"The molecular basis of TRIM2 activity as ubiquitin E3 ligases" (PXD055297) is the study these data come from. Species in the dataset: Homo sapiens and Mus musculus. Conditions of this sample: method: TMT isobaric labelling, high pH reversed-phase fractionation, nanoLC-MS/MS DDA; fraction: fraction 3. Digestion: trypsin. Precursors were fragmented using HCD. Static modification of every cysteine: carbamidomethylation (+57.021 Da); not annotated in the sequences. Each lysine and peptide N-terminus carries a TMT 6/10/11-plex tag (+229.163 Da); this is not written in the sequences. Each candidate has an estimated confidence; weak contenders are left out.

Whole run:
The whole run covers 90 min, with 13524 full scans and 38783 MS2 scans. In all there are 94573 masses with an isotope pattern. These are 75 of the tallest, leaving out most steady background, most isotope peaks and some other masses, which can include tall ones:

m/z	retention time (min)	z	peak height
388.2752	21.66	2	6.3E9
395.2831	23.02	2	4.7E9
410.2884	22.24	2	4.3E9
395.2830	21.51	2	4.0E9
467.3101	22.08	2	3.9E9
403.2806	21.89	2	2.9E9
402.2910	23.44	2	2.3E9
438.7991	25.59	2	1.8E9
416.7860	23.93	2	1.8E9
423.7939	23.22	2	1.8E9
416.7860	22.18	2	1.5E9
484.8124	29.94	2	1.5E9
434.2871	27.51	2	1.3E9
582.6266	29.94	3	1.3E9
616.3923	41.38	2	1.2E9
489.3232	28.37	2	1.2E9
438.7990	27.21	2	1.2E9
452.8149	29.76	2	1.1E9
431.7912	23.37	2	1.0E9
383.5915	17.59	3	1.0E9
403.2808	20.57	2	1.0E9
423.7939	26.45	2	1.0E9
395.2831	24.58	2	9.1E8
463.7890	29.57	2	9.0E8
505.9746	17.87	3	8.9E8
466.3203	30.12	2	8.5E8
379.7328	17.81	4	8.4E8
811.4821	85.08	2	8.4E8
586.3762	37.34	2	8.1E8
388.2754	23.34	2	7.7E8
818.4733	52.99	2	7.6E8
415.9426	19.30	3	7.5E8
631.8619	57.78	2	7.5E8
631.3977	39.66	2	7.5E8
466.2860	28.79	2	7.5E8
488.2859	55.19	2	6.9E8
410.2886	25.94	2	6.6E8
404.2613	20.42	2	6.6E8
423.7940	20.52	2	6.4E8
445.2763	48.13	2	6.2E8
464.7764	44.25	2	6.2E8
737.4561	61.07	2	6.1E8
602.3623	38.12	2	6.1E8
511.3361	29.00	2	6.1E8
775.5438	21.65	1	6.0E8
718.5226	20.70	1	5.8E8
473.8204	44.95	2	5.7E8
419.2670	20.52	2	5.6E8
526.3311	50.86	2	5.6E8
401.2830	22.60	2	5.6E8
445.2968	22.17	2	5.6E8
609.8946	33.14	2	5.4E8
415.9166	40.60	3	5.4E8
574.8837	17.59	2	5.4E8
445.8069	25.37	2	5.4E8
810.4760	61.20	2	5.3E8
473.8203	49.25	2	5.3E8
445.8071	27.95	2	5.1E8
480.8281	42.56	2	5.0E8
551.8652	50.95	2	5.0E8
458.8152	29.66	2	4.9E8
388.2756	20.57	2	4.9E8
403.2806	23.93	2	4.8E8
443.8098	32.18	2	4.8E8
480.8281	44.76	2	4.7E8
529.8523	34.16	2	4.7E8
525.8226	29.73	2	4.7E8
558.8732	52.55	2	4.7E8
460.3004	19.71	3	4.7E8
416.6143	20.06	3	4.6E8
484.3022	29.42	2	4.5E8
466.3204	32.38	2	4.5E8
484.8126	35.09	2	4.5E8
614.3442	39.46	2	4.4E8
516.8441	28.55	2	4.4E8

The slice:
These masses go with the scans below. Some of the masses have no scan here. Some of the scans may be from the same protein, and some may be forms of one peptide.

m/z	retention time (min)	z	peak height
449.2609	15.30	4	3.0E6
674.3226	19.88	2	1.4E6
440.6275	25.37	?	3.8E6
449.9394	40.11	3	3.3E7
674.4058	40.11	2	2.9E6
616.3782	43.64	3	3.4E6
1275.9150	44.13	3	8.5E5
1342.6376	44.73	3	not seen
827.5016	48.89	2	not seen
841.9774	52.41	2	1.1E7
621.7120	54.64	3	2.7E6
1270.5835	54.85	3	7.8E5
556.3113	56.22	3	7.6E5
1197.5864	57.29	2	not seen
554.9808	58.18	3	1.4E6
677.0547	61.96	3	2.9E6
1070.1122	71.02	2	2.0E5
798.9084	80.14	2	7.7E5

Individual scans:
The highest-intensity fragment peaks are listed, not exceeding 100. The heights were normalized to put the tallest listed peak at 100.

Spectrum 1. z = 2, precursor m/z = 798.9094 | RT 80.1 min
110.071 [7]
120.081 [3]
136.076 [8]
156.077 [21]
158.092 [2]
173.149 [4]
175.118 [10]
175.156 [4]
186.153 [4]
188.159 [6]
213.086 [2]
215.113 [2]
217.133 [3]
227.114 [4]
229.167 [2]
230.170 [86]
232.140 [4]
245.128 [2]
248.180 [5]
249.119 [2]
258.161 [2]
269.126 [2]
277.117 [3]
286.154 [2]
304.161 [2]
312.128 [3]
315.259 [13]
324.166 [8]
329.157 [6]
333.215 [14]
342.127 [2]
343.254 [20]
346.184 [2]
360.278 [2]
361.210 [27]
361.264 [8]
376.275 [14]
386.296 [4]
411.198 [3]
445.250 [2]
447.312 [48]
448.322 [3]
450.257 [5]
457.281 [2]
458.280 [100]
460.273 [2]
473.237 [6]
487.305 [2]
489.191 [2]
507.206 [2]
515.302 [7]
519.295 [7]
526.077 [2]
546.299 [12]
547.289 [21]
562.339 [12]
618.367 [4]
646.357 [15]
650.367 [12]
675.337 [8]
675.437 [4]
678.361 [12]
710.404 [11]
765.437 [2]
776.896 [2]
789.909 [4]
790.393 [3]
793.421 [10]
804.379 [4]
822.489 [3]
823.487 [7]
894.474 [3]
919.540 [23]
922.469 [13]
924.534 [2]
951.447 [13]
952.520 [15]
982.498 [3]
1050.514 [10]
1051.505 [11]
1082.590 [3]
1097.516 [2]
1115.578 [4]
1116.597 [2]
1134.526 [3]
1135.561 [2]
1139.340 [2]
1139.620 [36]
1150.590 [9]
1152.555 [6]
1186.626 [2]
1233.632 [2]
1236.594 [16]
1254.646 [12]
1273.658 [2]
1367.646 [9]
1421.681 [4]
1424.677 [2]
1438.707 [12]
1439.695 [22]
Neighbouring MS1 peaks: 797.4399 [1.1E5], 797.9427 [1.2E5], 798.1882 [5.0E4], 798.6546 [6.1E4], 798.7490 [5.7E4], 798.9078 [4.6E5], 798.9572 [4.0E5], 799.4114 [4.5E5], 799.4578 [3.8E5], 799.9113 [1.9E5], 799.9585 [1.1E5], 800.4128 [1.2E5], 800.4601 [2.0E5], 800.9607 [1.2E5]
Proposed sequence: MWVFEETVNGR
Estimated probability: 0.99
Other contenders: -
Protein: Glycerol-3-phosphate dehydrogenase 1-like protein (Gpd1l, Q3ULJ0)
Assignments:
  120.081 F immonium
  158.092 y1-NH3
  175.118 y1
  215.113 y2-NH3
  230.170 tag ion
  232.140 y2
  329.157 y3-NH3
  333.215 a1
  346.184 y3
  361.210 b1
  445.250 y4
  507.206 int(FEET)
  519.295 a2
  546.299 y5
  547.289 b2
  618.367 a3
  646.357 b3
  675.337 y6
  790.393 p-NH3 2+
  793.421 b4
  804.379 y7
  894.474 a5
  922.469 b5
  951.447 y8
  1050.514 y9
  1051.505 b6
  1152.555 b7
  1236.594 y10

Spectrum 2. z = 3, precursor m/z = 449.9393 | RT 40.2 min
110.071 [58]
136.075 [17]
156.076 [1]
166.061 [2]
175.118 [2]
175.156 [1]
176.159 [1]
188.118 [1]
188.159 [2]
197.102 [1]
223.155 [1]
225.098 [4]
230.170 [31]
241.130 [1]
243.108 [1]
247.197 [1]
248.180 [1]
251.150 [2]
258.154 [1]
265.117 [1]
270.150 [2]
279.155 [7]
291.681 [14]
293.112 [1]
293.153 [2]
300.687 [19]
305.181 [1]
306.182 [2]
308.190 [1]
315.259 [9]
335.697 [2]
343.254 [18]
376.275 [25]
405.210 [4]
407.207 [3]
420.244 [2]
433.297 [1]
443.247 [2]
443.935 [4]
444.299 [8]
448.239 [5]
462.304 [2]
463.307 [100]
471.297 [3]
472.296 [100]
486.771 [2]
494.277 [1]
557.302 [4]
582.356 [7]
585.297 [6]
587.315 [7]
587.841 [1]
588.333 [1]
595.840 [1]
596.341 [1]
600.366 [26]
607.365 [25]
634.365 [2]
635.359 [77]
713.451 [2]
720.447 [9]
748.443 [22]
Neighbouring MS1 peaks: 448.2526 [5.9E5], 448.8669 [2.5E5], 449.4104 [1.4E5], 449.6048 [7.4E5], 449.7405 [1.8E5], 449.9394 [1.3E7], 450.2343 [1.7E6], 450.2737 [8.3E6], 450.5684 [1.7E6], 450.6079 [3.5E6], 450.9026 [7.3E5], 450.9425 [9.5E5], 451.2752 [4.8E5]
Proposed sequence: IEYIHSK
Estimated probability: 0.85
Other contenders: IEYLHSK [0.15]
The I/L forms fit the peaks equally well.
Protein: Casein kinase I isoform epsilon (Csnk1e, Q9JMK2) (or a close relative)
Assignments for the leading candidate:
  110.071 H immonium
  136.075 Y immonium
  197.102 int(HS-CO)
  223.155 int(IH-CO)
  225.098 int(HS)
  230.170 tag ion
  251.150 int(IH)
  265.117 int(EY-CO)
  291.681 y3-H2O 2+
  293.112 int(EY)
  300.687 y3 2+
  315.259 a1
  343.254 b1
  376.275 y1
  443.935 p-H2O 3+
  444.299 a2
  463.307 y2
  472.296 b2
  486.771 b6 2+
  494.277 y6-H2O 2+
  582.356 y3-H2O
  600.366 y3
  607.365 a3
  635.359 b3
  713.451 y4
  720.447 a4
  748.443 b4

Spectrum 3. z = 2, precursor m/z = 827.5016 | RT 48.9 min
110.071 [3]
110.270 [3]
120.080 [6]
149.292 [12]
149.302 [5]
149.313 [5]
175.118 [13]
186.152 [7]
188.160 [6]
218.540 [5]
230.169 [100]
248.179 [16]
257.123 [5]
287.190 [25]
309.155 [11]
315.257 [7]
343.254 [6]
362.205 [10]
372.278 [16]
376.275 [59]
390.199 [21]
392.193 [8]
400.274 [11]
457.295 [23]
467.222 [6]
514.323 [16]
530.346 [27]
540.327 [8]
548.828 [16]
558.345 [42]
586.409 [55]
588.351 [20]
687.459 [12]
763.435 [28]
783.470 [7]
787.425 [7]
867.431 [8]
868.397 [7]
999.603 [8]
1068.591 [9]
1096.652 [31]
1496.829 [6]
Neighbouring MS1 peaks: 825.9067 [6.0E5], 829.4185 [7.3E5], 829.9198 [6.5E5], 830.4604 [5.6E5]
Proposed sequence: GIGTPPNTTPIK
Estimated probability: 0.99
Other contenders: -
Protein: Histone-lysine N-methyltransferase NSD2 (Nsd2, Q8BVE8)
Assignments:
  230.169 tag ion
  287.190 b1
  309.155 int(PPN)
  372.278 a2
  376.275 y1
  400.274 b2
  457.295 b3
  530.346 a4
  540.327 b4-H2O
  548.828 y8 2+
  558.345 b4
  586.409 y3
  687.459 y4
  999.603 y7
  1068.591 b9
  1096.652 y8

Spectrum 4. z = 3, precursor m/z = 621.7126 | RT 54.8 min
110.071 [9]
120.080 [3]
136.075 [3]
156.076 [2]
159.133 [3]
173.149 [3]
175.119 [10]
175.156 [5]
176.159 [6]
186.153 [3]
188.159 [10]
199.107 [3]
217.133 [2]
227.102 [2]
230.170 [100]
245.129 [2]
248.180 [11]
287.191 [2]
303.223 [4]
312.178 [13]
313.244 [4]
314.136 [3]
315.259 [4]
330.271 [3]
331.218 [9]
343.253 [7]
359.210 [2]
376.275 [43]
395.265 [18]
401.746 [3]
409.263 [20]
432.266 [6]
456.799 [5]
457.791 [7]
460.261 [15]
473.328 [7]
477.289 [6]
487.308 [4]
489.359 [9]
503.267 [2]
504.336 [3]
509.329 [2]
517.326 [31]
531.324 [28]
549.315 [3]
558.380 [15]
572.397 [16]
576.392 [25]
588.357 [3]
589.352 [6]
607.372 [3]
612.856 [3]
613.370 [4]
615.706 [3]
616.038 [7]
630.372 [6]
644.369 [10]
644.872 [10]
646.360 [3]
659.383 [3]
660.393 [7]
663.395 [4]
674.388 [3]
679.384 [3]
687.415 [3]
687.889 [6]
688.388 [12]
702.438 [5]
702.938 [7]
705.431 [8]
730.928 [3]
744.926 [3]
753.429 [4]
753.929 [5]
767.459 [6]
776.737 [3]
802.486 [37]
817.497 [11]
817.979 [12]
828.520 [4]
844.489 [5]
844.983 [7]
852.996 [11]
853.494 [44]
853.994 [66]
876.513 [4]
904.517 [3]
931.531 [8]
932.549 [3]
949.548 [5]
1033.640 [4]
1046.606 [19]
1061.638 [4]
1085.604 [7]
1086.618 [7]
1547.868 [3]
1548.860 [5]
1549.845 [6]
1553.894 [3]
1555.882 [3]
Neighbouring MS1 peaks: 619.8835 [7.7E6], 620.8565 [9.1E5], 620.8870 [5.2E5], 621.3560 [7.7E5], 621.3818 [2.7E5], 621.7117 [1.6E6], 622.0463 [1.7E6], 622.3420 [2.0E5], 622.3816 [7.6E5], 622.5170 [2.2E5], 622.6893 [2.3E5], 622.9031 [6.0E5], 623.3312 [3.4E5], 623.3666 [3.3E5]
Proposed sequence: TEKPFPESLK
Estimated probability: 0.99
Other contenders: -
Protein: Histone-lysine N-methyltransferase NSD2 (Nsd2, Q8BVE8)
Assignments:
  120.080 F immonium
  230.170 tag ion
  303.223 a1
  314.136 int(PES)
  331.218 b1
  376.275 y1
  401.746 y5 2+
  409.263 b3 2+
  432.266 a2
  457.791 b4 2+
  460.261 b2
  489.359 y2
  531.324 b5 2+
  558.380 y3-H2O
  576.392 y3
  615.706 p-H2O 3+
  616.038 p-NH3 3+
  644.369 b7 2+
  644.872 b7 2+ iso1
  687.889 b8 2+
  702.438 y8 2+
  702.938 y8 2+ iso1
  705.431 y4
  802.486 y5
  949.548 y6
  1033.640 a5
  1046.606 y7
  1061.638 b5

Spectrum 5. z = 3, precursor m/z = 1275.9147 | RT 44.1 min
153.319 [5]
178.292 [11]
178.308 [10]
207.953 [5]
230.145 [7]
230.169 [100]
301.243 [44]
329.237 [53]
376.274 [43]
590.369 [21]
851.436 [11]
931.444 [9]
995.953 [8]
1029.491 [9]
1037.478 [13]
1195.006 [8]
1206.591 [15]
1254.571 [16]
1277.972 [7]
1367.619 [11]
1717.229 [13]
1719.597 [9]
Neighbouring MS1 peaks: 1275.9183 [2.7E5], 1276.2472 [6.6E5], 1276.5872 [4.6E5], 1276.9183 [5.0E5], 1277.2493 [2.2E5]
Proposed sequence: VPTEEEDGSSLEADM[Oxidation]ECPNQRPTESSDVDK
Estimated probability: 0.90
Other contenders: -
Protein: Heat shock protein 105 kDa (Hsph1, Q61699)
Assignments:
  230.169 tag ion
  301.243 a1
  329.237 b1
  376.274 y1
  590.369 y3
  851.436 y13 2+
  931.444 y14 2+
  1029.491 b7
  1206.591 y9
  1254.571 p-CH4SO 3+
  1717.229 b29-NH3 2+

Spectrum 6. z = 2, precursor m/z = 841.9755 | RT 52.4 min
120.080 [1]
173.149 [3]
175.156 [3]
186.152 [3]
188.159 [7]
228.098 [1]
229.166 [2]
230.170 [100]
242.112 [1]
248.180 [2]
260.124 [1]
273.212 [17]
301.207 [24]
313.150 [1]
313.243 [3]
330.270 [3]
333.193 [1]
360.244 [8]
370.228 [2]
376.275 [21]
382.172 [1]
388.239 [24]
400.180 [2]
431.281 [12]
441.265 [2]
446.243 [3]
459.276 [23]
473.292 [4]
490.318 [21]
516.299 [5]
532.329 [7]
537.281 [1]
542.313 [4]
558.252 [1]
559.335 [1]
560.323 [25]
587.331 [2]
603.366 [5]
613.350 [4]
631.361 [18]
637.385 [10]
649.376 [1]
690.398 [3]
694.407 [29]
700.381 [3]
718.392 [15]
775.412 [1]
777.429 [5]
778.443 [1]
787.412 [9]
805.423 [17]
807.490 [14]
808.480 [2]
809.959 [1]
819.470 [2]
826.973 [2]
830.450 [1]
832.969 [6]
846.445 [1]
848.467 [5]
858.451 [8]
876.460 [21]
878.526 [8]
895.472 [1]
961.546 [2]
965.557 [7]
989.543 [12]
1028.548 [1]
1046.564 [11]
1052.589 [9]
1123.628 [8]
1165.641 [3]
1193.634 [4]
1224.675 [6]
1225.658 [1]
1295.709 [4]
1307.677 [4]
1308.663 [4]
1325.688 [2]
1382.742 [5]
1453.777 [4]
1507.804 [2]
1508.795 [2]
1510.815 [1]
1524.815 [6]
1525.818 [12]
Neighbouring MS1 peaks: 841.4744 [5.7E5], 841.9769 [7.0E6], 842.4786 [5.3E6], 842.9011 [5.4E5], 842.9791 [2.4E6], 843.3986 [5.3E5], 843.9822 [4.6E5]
Proposed sequence: ASATASSALGFNK
Estimated probability: 0.99
Other contenders: -
Protein: Histone-lysine N-methyltransferase NSD2 (Nsd2, Q8BVE8)
Assignments:
  120.080 F immonium
  230.170 tag ion
  242.112 int(SAT-H2O)
  260.124 int(SAT)
  273.212 a1
  301.207 b1
  360.244 a2
  370.228 b2-H2O
  376.275 y1
  388.239 b2
  431.281 a3
  441.265 b3-H2O
  459.276 b3
  473.292 y2-NH3
  490.318 y2
  532.329 a4
  542.313 b4-H2O
  560.323 b4
  603.366 a5
  613.350 b5-H2O
  631.361 b5
  637.385 y3
  690.398 a6
  694.407 y4
  700.381 b6-H2O
  718.392 b6
  777.429 a7
  787.412 b7-H2O
  805.423 b7
  807.490 y5
  832.969 p-H2O 2+
  848.467 a8
  858.451 b8-H2O
  876.460 b8
  878.526 y6
  961.546 a9
  965.557 y7
  989.543 b9
  1028.548 b10-H2O
  1046.564 b10
  1052.589 y8
  1123.628 y9
  1165.641 a11
  1193.634 b11
  1224.675 y10
  1295.709 y11
  1307.677 b12
  1382.742 y12

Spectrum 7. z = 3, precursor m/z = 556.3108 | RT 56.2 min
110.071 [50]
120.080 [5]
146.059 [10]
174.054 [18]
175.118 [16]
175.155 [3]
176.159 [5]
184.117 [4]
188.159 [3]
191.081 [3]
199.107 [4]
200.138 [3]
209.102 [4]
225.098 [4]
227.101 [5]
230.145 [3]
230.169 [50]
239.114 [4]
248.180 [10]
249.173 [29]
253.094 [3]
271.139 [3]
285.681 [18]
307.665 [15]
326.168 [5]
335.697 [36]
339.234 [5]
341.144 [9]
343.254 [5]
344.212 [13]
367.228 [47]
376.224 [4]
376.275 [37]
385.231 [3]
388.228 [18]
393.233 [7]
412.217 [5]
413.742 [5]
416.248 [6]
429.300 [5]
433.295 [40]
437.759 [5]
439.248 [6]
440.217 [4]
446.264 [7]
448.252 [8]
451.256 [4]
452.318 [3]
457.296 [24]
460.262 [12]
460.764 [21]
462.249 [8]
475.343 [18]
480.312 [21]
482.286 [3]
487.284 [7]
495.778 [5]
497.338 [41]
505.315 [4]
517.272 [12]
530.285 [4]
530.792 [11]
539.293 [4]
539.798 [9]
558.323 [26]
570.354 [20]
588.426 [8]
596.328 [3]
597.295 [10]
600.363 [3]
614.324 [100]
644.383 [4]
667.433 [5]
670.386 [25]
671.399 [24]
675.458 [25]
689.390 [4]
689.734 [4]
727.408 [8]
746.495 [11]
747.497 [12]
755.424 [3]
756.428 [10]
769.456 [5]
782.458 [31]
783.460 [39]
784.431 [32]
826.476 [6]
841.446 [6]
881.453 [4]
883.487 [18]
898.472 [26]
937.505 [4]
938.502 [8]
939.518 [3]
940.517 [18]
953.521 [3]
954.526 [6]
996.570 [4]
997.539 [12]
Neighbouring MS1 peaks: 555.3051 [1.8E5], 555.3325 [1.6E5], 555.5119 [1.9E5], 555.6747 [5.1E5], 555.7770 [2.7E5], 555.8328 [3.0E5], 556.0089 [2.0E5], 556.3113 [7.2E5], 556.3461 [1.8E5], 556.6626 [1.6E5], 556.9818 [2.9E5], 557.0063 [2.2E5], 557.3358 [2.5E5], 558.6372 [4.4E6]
Proposed sequence: HLW[Trp->Kynurenin]VGNLPENVR
Estimated probability: 0.90
Other contenders: -
Protein: Msx2-interacting protein (Spen, Q62504)
Assignments:
  110.071 H immonium
  175.118 y1
  184.117 b1 2+
  230.169 tag ion
  271.139 int(VGN)
  307.665 y5 2+
  335.697 b3 2+
  339.234 a1
  341.144 int(PEN)
  367.228 b1
  376.224 b4-H2O 2+
  385.231 b4 2+
  388.228 y3
  413.742 b5 2+
  452.318 a2
  462.249 b6-NH3 2+
  480.312 b2
  517.272 y4
  597.295 y5-NH3
  614.324 y5
  670.386 b3
  727.408 y6
  769.456 b4
  826.476 b5
  841.446 y7
  881.453 y8-NH3
  898.472 y8
  940.517 b6
  997.539 y9

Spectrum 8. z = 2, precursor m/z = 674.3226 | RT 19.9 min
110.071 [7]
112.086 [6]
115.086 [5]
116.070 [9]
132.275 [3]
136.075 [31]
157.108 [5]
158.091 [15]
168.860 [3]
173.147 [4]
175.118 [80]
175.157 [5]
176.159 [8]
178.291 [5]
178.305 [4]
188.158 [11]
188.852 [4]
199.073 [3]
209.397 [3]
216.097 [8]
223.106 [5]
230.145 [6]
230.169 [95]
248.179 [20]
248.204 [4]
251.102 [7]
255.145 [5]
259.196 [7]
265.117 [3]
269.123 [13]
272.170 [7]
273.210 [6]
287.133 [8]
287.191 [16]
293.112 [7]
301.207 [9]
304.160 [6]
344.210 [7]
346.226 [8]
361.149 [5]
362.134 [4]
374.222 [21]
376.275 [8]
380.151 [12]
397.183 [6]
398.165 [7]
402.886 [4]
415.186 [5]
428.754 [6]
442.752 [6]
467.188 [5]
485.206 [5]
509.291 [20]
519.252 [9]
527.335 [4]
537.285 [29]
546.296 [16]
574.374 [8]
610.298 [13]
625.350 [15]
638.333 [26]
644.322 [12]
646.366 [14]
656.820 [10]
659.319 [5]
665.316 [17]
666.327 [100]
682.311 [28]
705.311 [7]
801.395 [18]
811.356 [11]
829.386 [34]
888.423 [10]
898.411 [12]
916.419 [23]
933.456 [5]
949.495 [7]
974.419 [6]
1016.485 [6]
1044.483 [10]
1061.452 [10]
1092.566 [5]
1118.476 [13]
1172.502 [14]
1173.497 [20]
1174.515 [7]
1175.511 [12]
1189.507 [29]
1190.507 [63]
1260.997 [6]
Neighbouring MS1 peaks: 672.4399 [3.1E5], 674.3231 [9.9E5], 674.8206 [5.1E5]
Proposed sequence: GSYEYSQER
Estimated probability: 0.99
Other contenders: -
Protein: Msx2-interacting protein (Spen, Q62504)
Assignments:
  112.086 R-NH3 immonium
  136.075 Y immonium
  157.108 y1-H2O
  158.091 y1-NH3
  175.118 y1
  216.097 int(SQ)
  223.106 int(SY-CO)
  230.169 tag ion
  251.102 int(SY)
  259.196 a1
  265.117 int(YE-CO)
  287.133 y2-NH3
  287.191 b1
  293.112 int(YE)
  304.160 y2
  346.226 a2
  374.222 b2
  415.186 y3-NH3
  509.291 a3
  519.252 y4
  537.285 b3
  638.333 a4
  665.316 p-H2O 2+
  666.327 b4
  682.311 y5
  801.395 a5
  811.356 y6
  829.386 b5
  888.423 a6
  898.411 b6-H2O
  916.419 b6
  974.419 y7
  1016.485 a7
  1044.483 b7
  1061.452 y8

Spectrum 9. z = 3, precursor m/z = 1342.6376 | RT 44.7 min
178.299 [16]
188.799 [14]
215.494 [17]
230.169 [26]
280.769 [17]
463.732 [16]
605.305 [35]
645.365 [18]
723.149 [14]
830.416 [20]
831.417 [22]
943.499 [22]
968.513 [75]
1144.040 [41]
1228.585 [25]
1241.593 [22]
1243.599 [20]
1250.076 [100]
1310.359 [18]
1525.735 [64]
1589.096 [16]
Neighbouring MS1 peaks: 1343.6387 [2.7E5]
Proposed sequence: GSGSSPQLANNPADPDREAEEESASASTAPPEGTQLAR at M+2
Estimated probability: 0.45
Other contenders: GSGSSPQLANN[Deamidated]PADPDREAEEESASASTAPPEGTQLAR at M+1 [0.10]
A deamidated peptide is hard to tell from a heavier isotope of the unmodified one.
Protein: Msx2-interacting protein (Spen, Q62504), if the peptide is right
Assignments for the leading candidate:
  230.169 tag ion
  605.305 b5
  645.365 y6
  830.416 b7
  831.417 b7 iso1
  943.499 b8
  968.513 y9
  1144.040 y22 2+
  1250.076 y24 2+
  1525.735 b14

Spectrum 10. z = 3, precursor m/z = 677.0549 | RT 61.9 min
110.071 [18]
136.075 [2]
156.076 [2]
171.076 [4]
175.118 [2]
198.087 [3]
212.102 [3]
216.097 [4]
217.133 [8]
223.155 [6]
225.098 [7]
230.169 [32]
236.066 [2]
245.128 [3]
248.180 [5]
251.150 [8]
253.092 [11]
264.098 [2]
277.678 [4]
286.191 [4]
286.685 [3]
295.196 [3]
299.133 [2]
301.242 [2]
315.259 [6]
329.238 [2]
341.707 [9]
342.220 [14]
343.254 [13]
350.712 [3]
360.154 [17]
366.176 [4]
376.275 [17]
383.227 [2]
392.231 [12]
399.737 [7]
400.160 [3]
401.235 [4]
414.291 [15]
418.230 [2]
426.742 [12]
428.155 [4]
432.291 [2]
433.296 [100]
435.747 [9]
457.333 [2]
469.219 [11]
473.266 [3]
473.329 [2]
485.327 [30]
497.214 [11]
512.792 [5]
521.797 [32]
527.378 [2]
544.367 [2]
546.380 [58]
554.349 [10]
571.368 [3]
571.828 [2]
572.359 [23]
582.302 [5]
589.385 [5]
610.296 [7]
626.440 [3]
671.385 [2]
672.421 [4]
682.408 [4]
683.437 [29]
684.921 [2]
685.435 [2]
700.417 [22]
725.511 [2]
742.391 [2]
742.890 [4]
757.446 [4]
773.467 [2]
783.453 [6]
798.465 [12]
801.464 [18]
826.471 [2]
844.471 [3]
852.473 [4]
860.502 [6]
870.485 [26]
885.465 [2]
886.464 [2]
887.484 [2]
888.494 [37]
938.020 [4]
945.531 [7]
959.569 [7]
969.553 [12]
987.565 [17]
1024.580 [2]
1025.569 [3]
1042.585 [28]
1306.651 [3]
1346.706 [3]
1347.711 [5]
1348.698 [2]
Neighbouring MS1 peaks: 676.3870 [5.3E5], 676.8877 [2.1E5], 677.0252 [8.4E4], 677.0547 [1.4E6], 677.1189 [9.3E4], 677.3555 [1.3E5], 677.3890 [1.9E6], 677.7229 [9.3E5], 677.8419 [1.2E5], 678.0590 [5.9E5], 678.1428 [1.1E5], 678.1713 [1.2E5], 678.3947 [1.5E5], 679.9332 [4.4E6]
Proposed sequence: LAASQTSVPFDHLGK
Estimated probability: 0.99
Other contenders: -
Protein: Casein kinase I isoform epsilon (Csnk1e, Q9JMK2)
Assignments:
  110.071 H immonium
  198.087 int(SQ-H2O)
  216.097 int(SQ)
  217.133 int(PF-CO)
  223.155 int(HL-CO)
  225.098 int(DH-CO)
  230.169 tag ion
  245.128 int(PF)
  251.150 int(HL)
  253.092 int(DH)
  315.259 a1
  342.220 y4 2+
  343.254 b1
  360.154 int(PFD)
  366.176 int(DHL)
  376.275 y1
  399.737 y5 2+
  400.160 int(FDH)
  414.291 b2
  433.296 y2
  457.333 a3
  473.266 y6 2+
  485.327 b3
  497.214 int(PFDH)
  512.792 y7-H2O 2+
  521.797 y7 2+
  544.367 a4
  546.380 y3
  554.349 b4-H2O
  572.359 b4
  610.296 int(PFDHL)
  672.421 a5
  682.408 b5-H2O
  683.437 y4
  700.417 b5
  742.391 b12 2+
  742.890 b12 2+ iso1
  773.467 a6
  783.453 b6-H2O
  798.465 y5
  801.464 b6
  860.502 a7
  870.485 b7-H2O
  888.494 b7
  945.531 y6
  959.569 a8
  969.553 b8-H2O
  987.565 b8
  1024.580 y7-H2O
  1042.585 y7
  1346.706 b11

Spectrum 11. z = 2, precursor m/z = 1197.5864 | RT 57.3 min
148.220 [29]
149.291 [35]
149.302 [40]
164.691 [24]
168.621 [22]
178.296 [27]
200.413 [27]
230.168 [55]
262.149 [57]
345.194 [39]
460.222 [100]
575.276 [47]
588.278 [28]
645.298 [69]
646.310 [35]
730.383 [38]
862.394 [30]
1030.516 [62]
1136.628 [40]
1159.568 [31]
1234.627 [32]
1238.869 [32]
Proposed sequence: DDQGILYEAEPTSAVPSESR at M+1
Estimated probability: 0.90
Other contenders: -
Protein: Serine/threonine-protein kinase VRK3 (Vrk3, Q8K3G5)
Assignments:
  230.168 tag ion
  262.149 y2
  345.194 b1
  460.222 b2
  575.276 y5
  588.278 b3
  645.298 b4
  1030.516 y10
  1159.568 y11
  1234.627 b9

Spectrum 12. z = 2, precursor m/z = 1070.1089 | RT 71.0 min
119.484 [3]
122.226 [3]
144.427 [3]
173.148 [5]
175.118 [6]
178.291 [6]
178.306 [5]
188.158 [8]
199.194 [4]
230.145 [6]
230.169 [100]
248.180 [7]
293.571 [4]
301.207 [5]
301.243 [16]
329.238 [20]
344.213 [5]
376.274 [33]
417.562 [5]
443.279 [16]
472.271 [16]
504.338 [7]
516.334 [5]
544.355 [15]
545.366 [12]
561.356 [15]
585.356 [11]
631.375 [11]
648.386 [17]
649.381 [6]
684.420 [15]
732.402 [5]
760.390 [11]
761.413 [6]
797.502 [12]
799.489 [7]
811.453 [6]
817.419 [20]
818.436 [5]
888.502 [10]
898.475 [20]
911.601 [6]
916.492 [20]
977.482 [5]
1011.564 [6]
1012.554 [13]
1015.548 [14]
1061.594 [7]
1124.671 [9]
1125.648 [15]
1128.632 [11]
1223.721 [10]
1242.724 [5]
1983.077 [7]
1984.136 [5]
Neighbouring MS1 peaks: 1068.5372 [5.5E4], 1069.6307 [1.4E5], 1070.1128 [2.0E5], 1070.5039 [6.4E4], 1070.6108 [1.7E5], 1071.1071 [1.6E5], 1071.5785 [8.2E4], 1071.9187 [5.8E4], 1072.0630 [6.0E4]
Proposed sequence: VNTSEGVVLLSYSGQK
Estimated probability: 0.99
Other contenders: -
Protein: Msx2-interacting protein (Spen, Q62504)
Assignments:
  230.169 tag ion
  301.243 a1
  329.238 b1
  376.274 y1
  443.279 b2
  504.338 y2
  516.334 a3
  561.356 y3
  648.386 y4
  732.402 a5
  760.390 b5
  811.453 y5
  817.419 b6
  888.502 a7
  898.475 y6
  916.492 b7
  1011.564 y7
  1015.548 b8
  1061.594 p-NH3 2+
  1124.671 y8
  1128.632 b9
  1223.721 y9
Probably co-isolated: NQLVLIVNESPASPAK/2 at m/z 1069.63, with b2 472.271, b3 585.356, b4 684.420, b5 797.502, y6 799.489

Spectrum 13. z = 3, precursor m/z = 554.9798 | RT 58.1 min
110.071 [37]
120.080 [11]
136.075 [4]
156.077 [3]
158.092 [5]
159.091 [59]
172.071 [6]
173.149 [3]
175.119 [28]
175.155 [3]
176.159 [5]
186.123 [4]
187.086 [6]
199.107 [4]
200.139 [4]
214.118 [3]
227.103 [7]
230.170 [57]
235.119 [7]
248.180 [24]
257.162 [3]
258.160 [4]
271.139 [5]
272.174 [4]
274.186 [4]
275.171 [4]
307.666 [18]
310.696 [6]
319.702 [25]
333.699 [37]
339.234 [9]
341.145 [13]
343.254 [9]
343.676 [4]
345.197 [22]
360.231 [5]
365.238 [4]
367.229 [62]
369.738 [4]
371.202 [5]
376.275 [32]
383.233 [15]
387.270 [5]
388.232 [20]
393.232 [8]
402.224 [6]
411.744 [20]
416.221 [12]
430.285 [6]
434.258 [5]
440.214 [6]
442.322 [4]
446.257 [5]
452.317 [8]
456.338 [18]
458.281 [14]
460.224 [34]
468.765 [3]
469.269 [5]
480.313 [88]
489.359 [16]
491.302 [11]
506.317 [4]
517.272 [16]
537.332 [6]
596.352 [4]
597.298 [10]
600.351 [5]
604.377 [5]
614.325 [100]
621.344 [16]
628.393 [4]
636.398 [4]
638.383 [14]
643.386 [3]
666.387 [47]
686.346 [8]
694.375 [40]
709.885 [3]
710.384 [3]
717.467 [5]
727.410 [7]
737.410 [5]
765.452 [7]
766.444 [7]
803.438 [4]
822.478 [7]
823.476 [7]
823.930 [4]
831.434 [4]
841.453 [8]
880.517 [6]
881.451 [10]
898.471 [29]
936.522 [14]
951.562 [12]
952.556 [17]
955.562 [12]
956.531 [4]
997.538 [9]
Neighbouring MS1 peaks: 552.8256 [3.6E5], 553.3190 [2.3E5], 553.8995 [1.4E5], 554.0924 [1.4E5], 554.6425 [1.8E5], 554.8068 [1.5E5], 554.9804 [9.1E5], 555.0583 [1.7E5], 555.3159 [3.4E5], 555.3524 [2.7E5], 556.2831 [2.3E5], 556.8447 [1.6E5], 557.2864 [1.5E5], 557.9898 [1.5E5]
Relative to scan 7, this peptide measures about 3.99 Da lighter. Shared peaks include scan 7's y3, y4, y5, y5 2+, y6, y7, y8 and y9. Moved by the same mass, divided by the ion's charge: that scan's b3 to 666.387, b3 2+ to 333.699, b4 to 765.452, b4 2+ to 383.233, b5 to 822.478.
Proposed sequence: HLWVGNLPENVR
Estimated probability: 0.99
Other contenders: -
Protein: Msx2-interacting protein (Spen, Q62504)
Assignments:
  110.071 H immonium
  158.092 y1-NH3
  159.091 W immonium
  172.071 int(GN)
  175.119 y1
  186.123 int(NV-CO)
  199.107 int(PE-CO)
  214.118 int(NV)
  227.103 int(PE)
  230.170 tag ion
  257.162 y2-NH3
  271.139 int(VGN)
  274.186 y2
  307.666 y5 2+
  333.699 b3 2+
  339.234 a1
  341.145 int(PEN)
  367.229 b1
  371.202 y3-NH3
  383.233 b4 2+
  388.232 y3
  411.744 b5 2+
  440.214 int(PENV)
  452.317 a2
  468.765 b6 2+
  480.313 b2
  517.272 y4
  597.298 y5-NH3
  614.325 y5
  666.387 b3
  710.384 y6-NH3
  727.410 y6
  765.452 b4
  822.478 b5
  823.476 b5 iso1
  841.453 y7
  881.451 y8-NH3
  898.471 y8
  936.522 b6
  997.538 y9

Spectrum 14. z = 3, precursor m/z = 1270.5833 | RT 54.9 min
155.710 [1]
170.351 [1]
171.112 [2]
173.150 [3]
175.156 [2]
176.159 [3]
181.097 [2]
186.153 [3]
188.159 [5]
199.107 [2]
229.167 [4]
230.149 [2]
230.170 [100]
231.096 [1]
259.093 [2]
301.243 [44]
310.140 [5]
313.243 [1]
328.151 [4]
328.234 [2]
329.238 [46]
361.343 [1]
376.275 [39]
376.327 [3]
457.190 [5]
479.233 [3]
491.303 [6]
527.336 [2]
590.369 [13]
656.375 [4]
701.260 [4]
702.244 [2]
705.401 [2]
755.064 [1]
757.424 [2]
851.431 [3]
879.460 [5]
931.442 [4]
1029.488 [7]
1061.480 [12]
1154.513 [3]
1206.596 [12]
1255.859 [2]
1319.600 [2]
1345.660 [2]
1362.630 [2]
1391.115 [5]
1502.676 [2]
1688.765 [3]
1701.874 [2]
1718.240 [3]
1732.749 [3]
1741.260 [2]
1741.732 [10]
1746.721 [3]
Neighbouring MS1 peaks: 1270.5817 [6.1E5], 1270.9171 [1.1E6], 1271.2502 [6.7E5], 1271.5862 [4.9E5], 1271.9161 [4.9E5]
Compared with scan 5, this peptide measures about 15.99 Da lighter. Shared peaks include that scan's b1, b7, y1, y3, y9, y13 2+ and y14 2+.
Proposed sequence: VPTEEEDGSSLEADMECPNQRPTESSDVDK
Estimated probability: 0.99
Other contenders: -
Protein: Heat shock protein 105 kDa (Hsph1, Q61699)
Assignments:
  171.112 int(PT-CO)
  181.097 int(PT-H2O)
  199.107 int(PT)
  230.170 tag ion
  231.096 int(TE)
  259.093 int(EE)
  301.243 a1
  310.140 int(PTE-H2O)
  328.151 int(PTE)
  329.238 b1
  376.275 y1
  457.190 int(PTEE)
  491.303 y2
  527.336 b3
  590.369 y3
  656.375 b4
  701.260 int(PTEEED)
  705.401 y4
  851.431 y13 2+
  879.460 y6
  931.442 y14 2+
  1029.488 b7
  1061.480 y16 2+
  1154.513 y18 2+
  1206.596 y9
  1345.660 y10-NH3
  1362.630 y22 2+
  1391.115 y23 2+
  1688.765 b14
  1701.874 y13
  1732.749 y29-NH3 2+
  1741.260 y29 2+

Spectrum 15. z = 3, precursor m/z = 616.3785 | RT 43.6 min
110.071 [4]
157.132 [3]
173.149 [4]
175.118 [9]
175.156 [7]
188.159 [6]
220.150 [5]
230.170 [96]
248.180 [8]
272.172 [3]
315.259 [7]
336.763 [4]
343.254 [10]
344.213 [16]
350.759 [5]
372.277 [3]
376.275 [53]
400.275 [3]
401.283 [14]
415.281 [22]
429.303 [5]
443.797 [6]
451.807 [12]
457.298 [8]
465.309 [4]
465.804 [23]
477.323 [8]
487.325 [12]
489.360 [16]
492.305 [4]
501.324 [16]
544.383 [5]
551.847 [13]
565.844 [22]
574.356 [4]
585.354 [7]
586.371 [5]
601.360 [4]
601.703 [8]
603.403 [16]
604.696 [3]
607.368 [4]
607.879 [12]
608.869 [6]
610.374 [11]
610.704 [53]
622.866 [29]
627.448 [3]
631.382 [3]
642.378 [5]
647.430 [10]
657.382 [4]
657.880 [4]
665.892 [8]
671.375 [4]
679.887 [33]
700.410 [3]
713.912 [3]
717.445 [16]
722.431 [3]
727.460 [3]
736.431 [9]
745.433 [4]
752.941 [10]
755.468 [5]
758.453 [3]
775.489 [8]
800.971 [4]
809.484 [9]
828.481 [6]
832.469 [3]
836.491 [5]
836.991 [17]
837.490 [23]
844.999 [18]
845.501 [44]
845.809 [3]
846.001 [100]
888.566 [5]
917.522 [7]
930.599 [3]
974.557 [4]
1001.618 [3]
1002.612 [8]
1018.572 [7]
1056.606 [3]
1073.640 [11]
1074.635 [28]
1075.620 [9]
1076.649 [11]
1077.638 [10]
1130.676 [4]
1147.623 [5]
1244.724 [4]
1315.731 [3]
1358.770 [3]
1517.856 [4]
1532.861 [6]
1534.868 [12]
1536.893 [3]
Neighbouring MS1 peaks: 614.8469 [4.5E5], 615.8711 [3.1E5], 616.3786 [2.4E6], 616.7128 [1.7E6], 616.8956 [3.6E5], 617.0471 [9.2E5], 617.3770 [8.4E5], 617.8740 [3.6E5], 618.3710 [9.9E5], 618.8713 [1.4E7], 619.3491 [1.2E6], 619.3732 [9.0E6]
Proposed sequence: LKETAENNLK
Estimated probability: 0.99
Other contenders: -
Protein: Heat shock protein 105 kDa (Hsph1, Q61699)
Assignments:
  230.170 tag ion
  315.259 a1
  343.254 b1
  350.759 b2 2+
  376.275 y1
  415.281 b3 2+
  465.804 b4 2+
  489.360 y2
  501.324 b5 2+
  565.844 b6 2+
  586.371 y3-NH3
  603.403 y3
  610.374 p-H2O 3+
  610.704 p-NH3 3+
  622.866 b7 2+
  671.375 b8-NH3 2+
  679.887 b8 2+
  717.445 y4
  736.431 b9 2+
  752.941 y9 2+
  828.481 y5-H2O
  917.522 y6
  930.599 b4
  1018.572 y7
  1130.676 b6
  1147.623 y8
  1244.724 b7
  1358.770 b8

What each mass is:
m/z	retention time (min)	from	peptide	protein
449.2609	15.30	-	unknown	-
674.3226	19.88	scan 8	GSYEYSQER	Spen
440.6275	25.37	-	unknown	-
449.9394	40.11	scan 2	IEYIHSK	Csnk1e (or a close relative)
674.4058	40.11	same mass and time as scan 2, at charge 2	IEYIHSK	Csnk1e (or a close relative)
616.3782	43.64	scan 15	LKETAENNLK	Hsph1
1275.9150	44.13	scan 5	VPTEEEDGSSLEADM[Oxidation]ECPNQRPTESSDVDK	Hsph1
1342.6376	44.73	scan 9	GSGSSPQLANNPADPDREAEEESASASTAPPEGTQLAR at M+2 (only a guess)	Spen, if the peptide is right
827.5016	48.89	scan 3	GIGTPPNTTPIK	Nsd2
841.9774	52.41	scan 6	ASATASSALGFNK	Nsd2
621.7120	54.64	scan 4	TEKPFPESLK	Nsd2
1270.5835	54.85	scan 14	VPTEEEDGSSLEADMECPNQRPTESSDVDK	Hsph1
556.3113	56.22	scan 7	HLW[Trp->Kynurenin]VGNLPENVR	Spen
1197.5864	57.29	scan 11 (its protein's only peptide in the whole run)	DDQGILYEAEPTSAVPSESR at M+1	Vrk3 (rests on one peptide)
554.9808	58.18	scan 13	HLWVGNLPENVR	Spen
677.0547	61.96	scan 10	LAASQTSVPFDHLGK	Csnk1e
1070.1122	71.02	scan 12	VNTSEGVVLLSYSGQK	Spen
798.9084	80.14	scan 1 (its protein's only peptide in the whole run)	MWVFEETVNGR	Gpd1l (rests on one peptide)

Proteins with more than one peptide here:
- Scans 2 and 10: 2 peptides of Casein kinase I isoform epsilon (Csnk1e, Q9JMK2). These scans cover residues 116-122 and 402-416 of its 416 residues. 1 of the peptides could also come from a close relative.
- Scans 3, 4 and 6: 3 peptides of Histone-lysine N-methyltransferase NSD2 (Nsd2, Q8BVE8). These scans cover residues 107-118, 603-615 and 1338-1347 of its 1365 residues.
- Scans 5, 14 and 15: 2 peptides of Heat shock protein 105 kDa (Hsph1, Q61699). These scans cover residues 125-134 and 501-530 of its 858 residues.
- Scans 7, 8, 12 and 13: 3 peptides of Msx2-interacting protein (Spen, Q62504). These scans cover residues 7-18, 646-654 and 2783-2798 of its 3644 residues. Scan 9 may belong here too.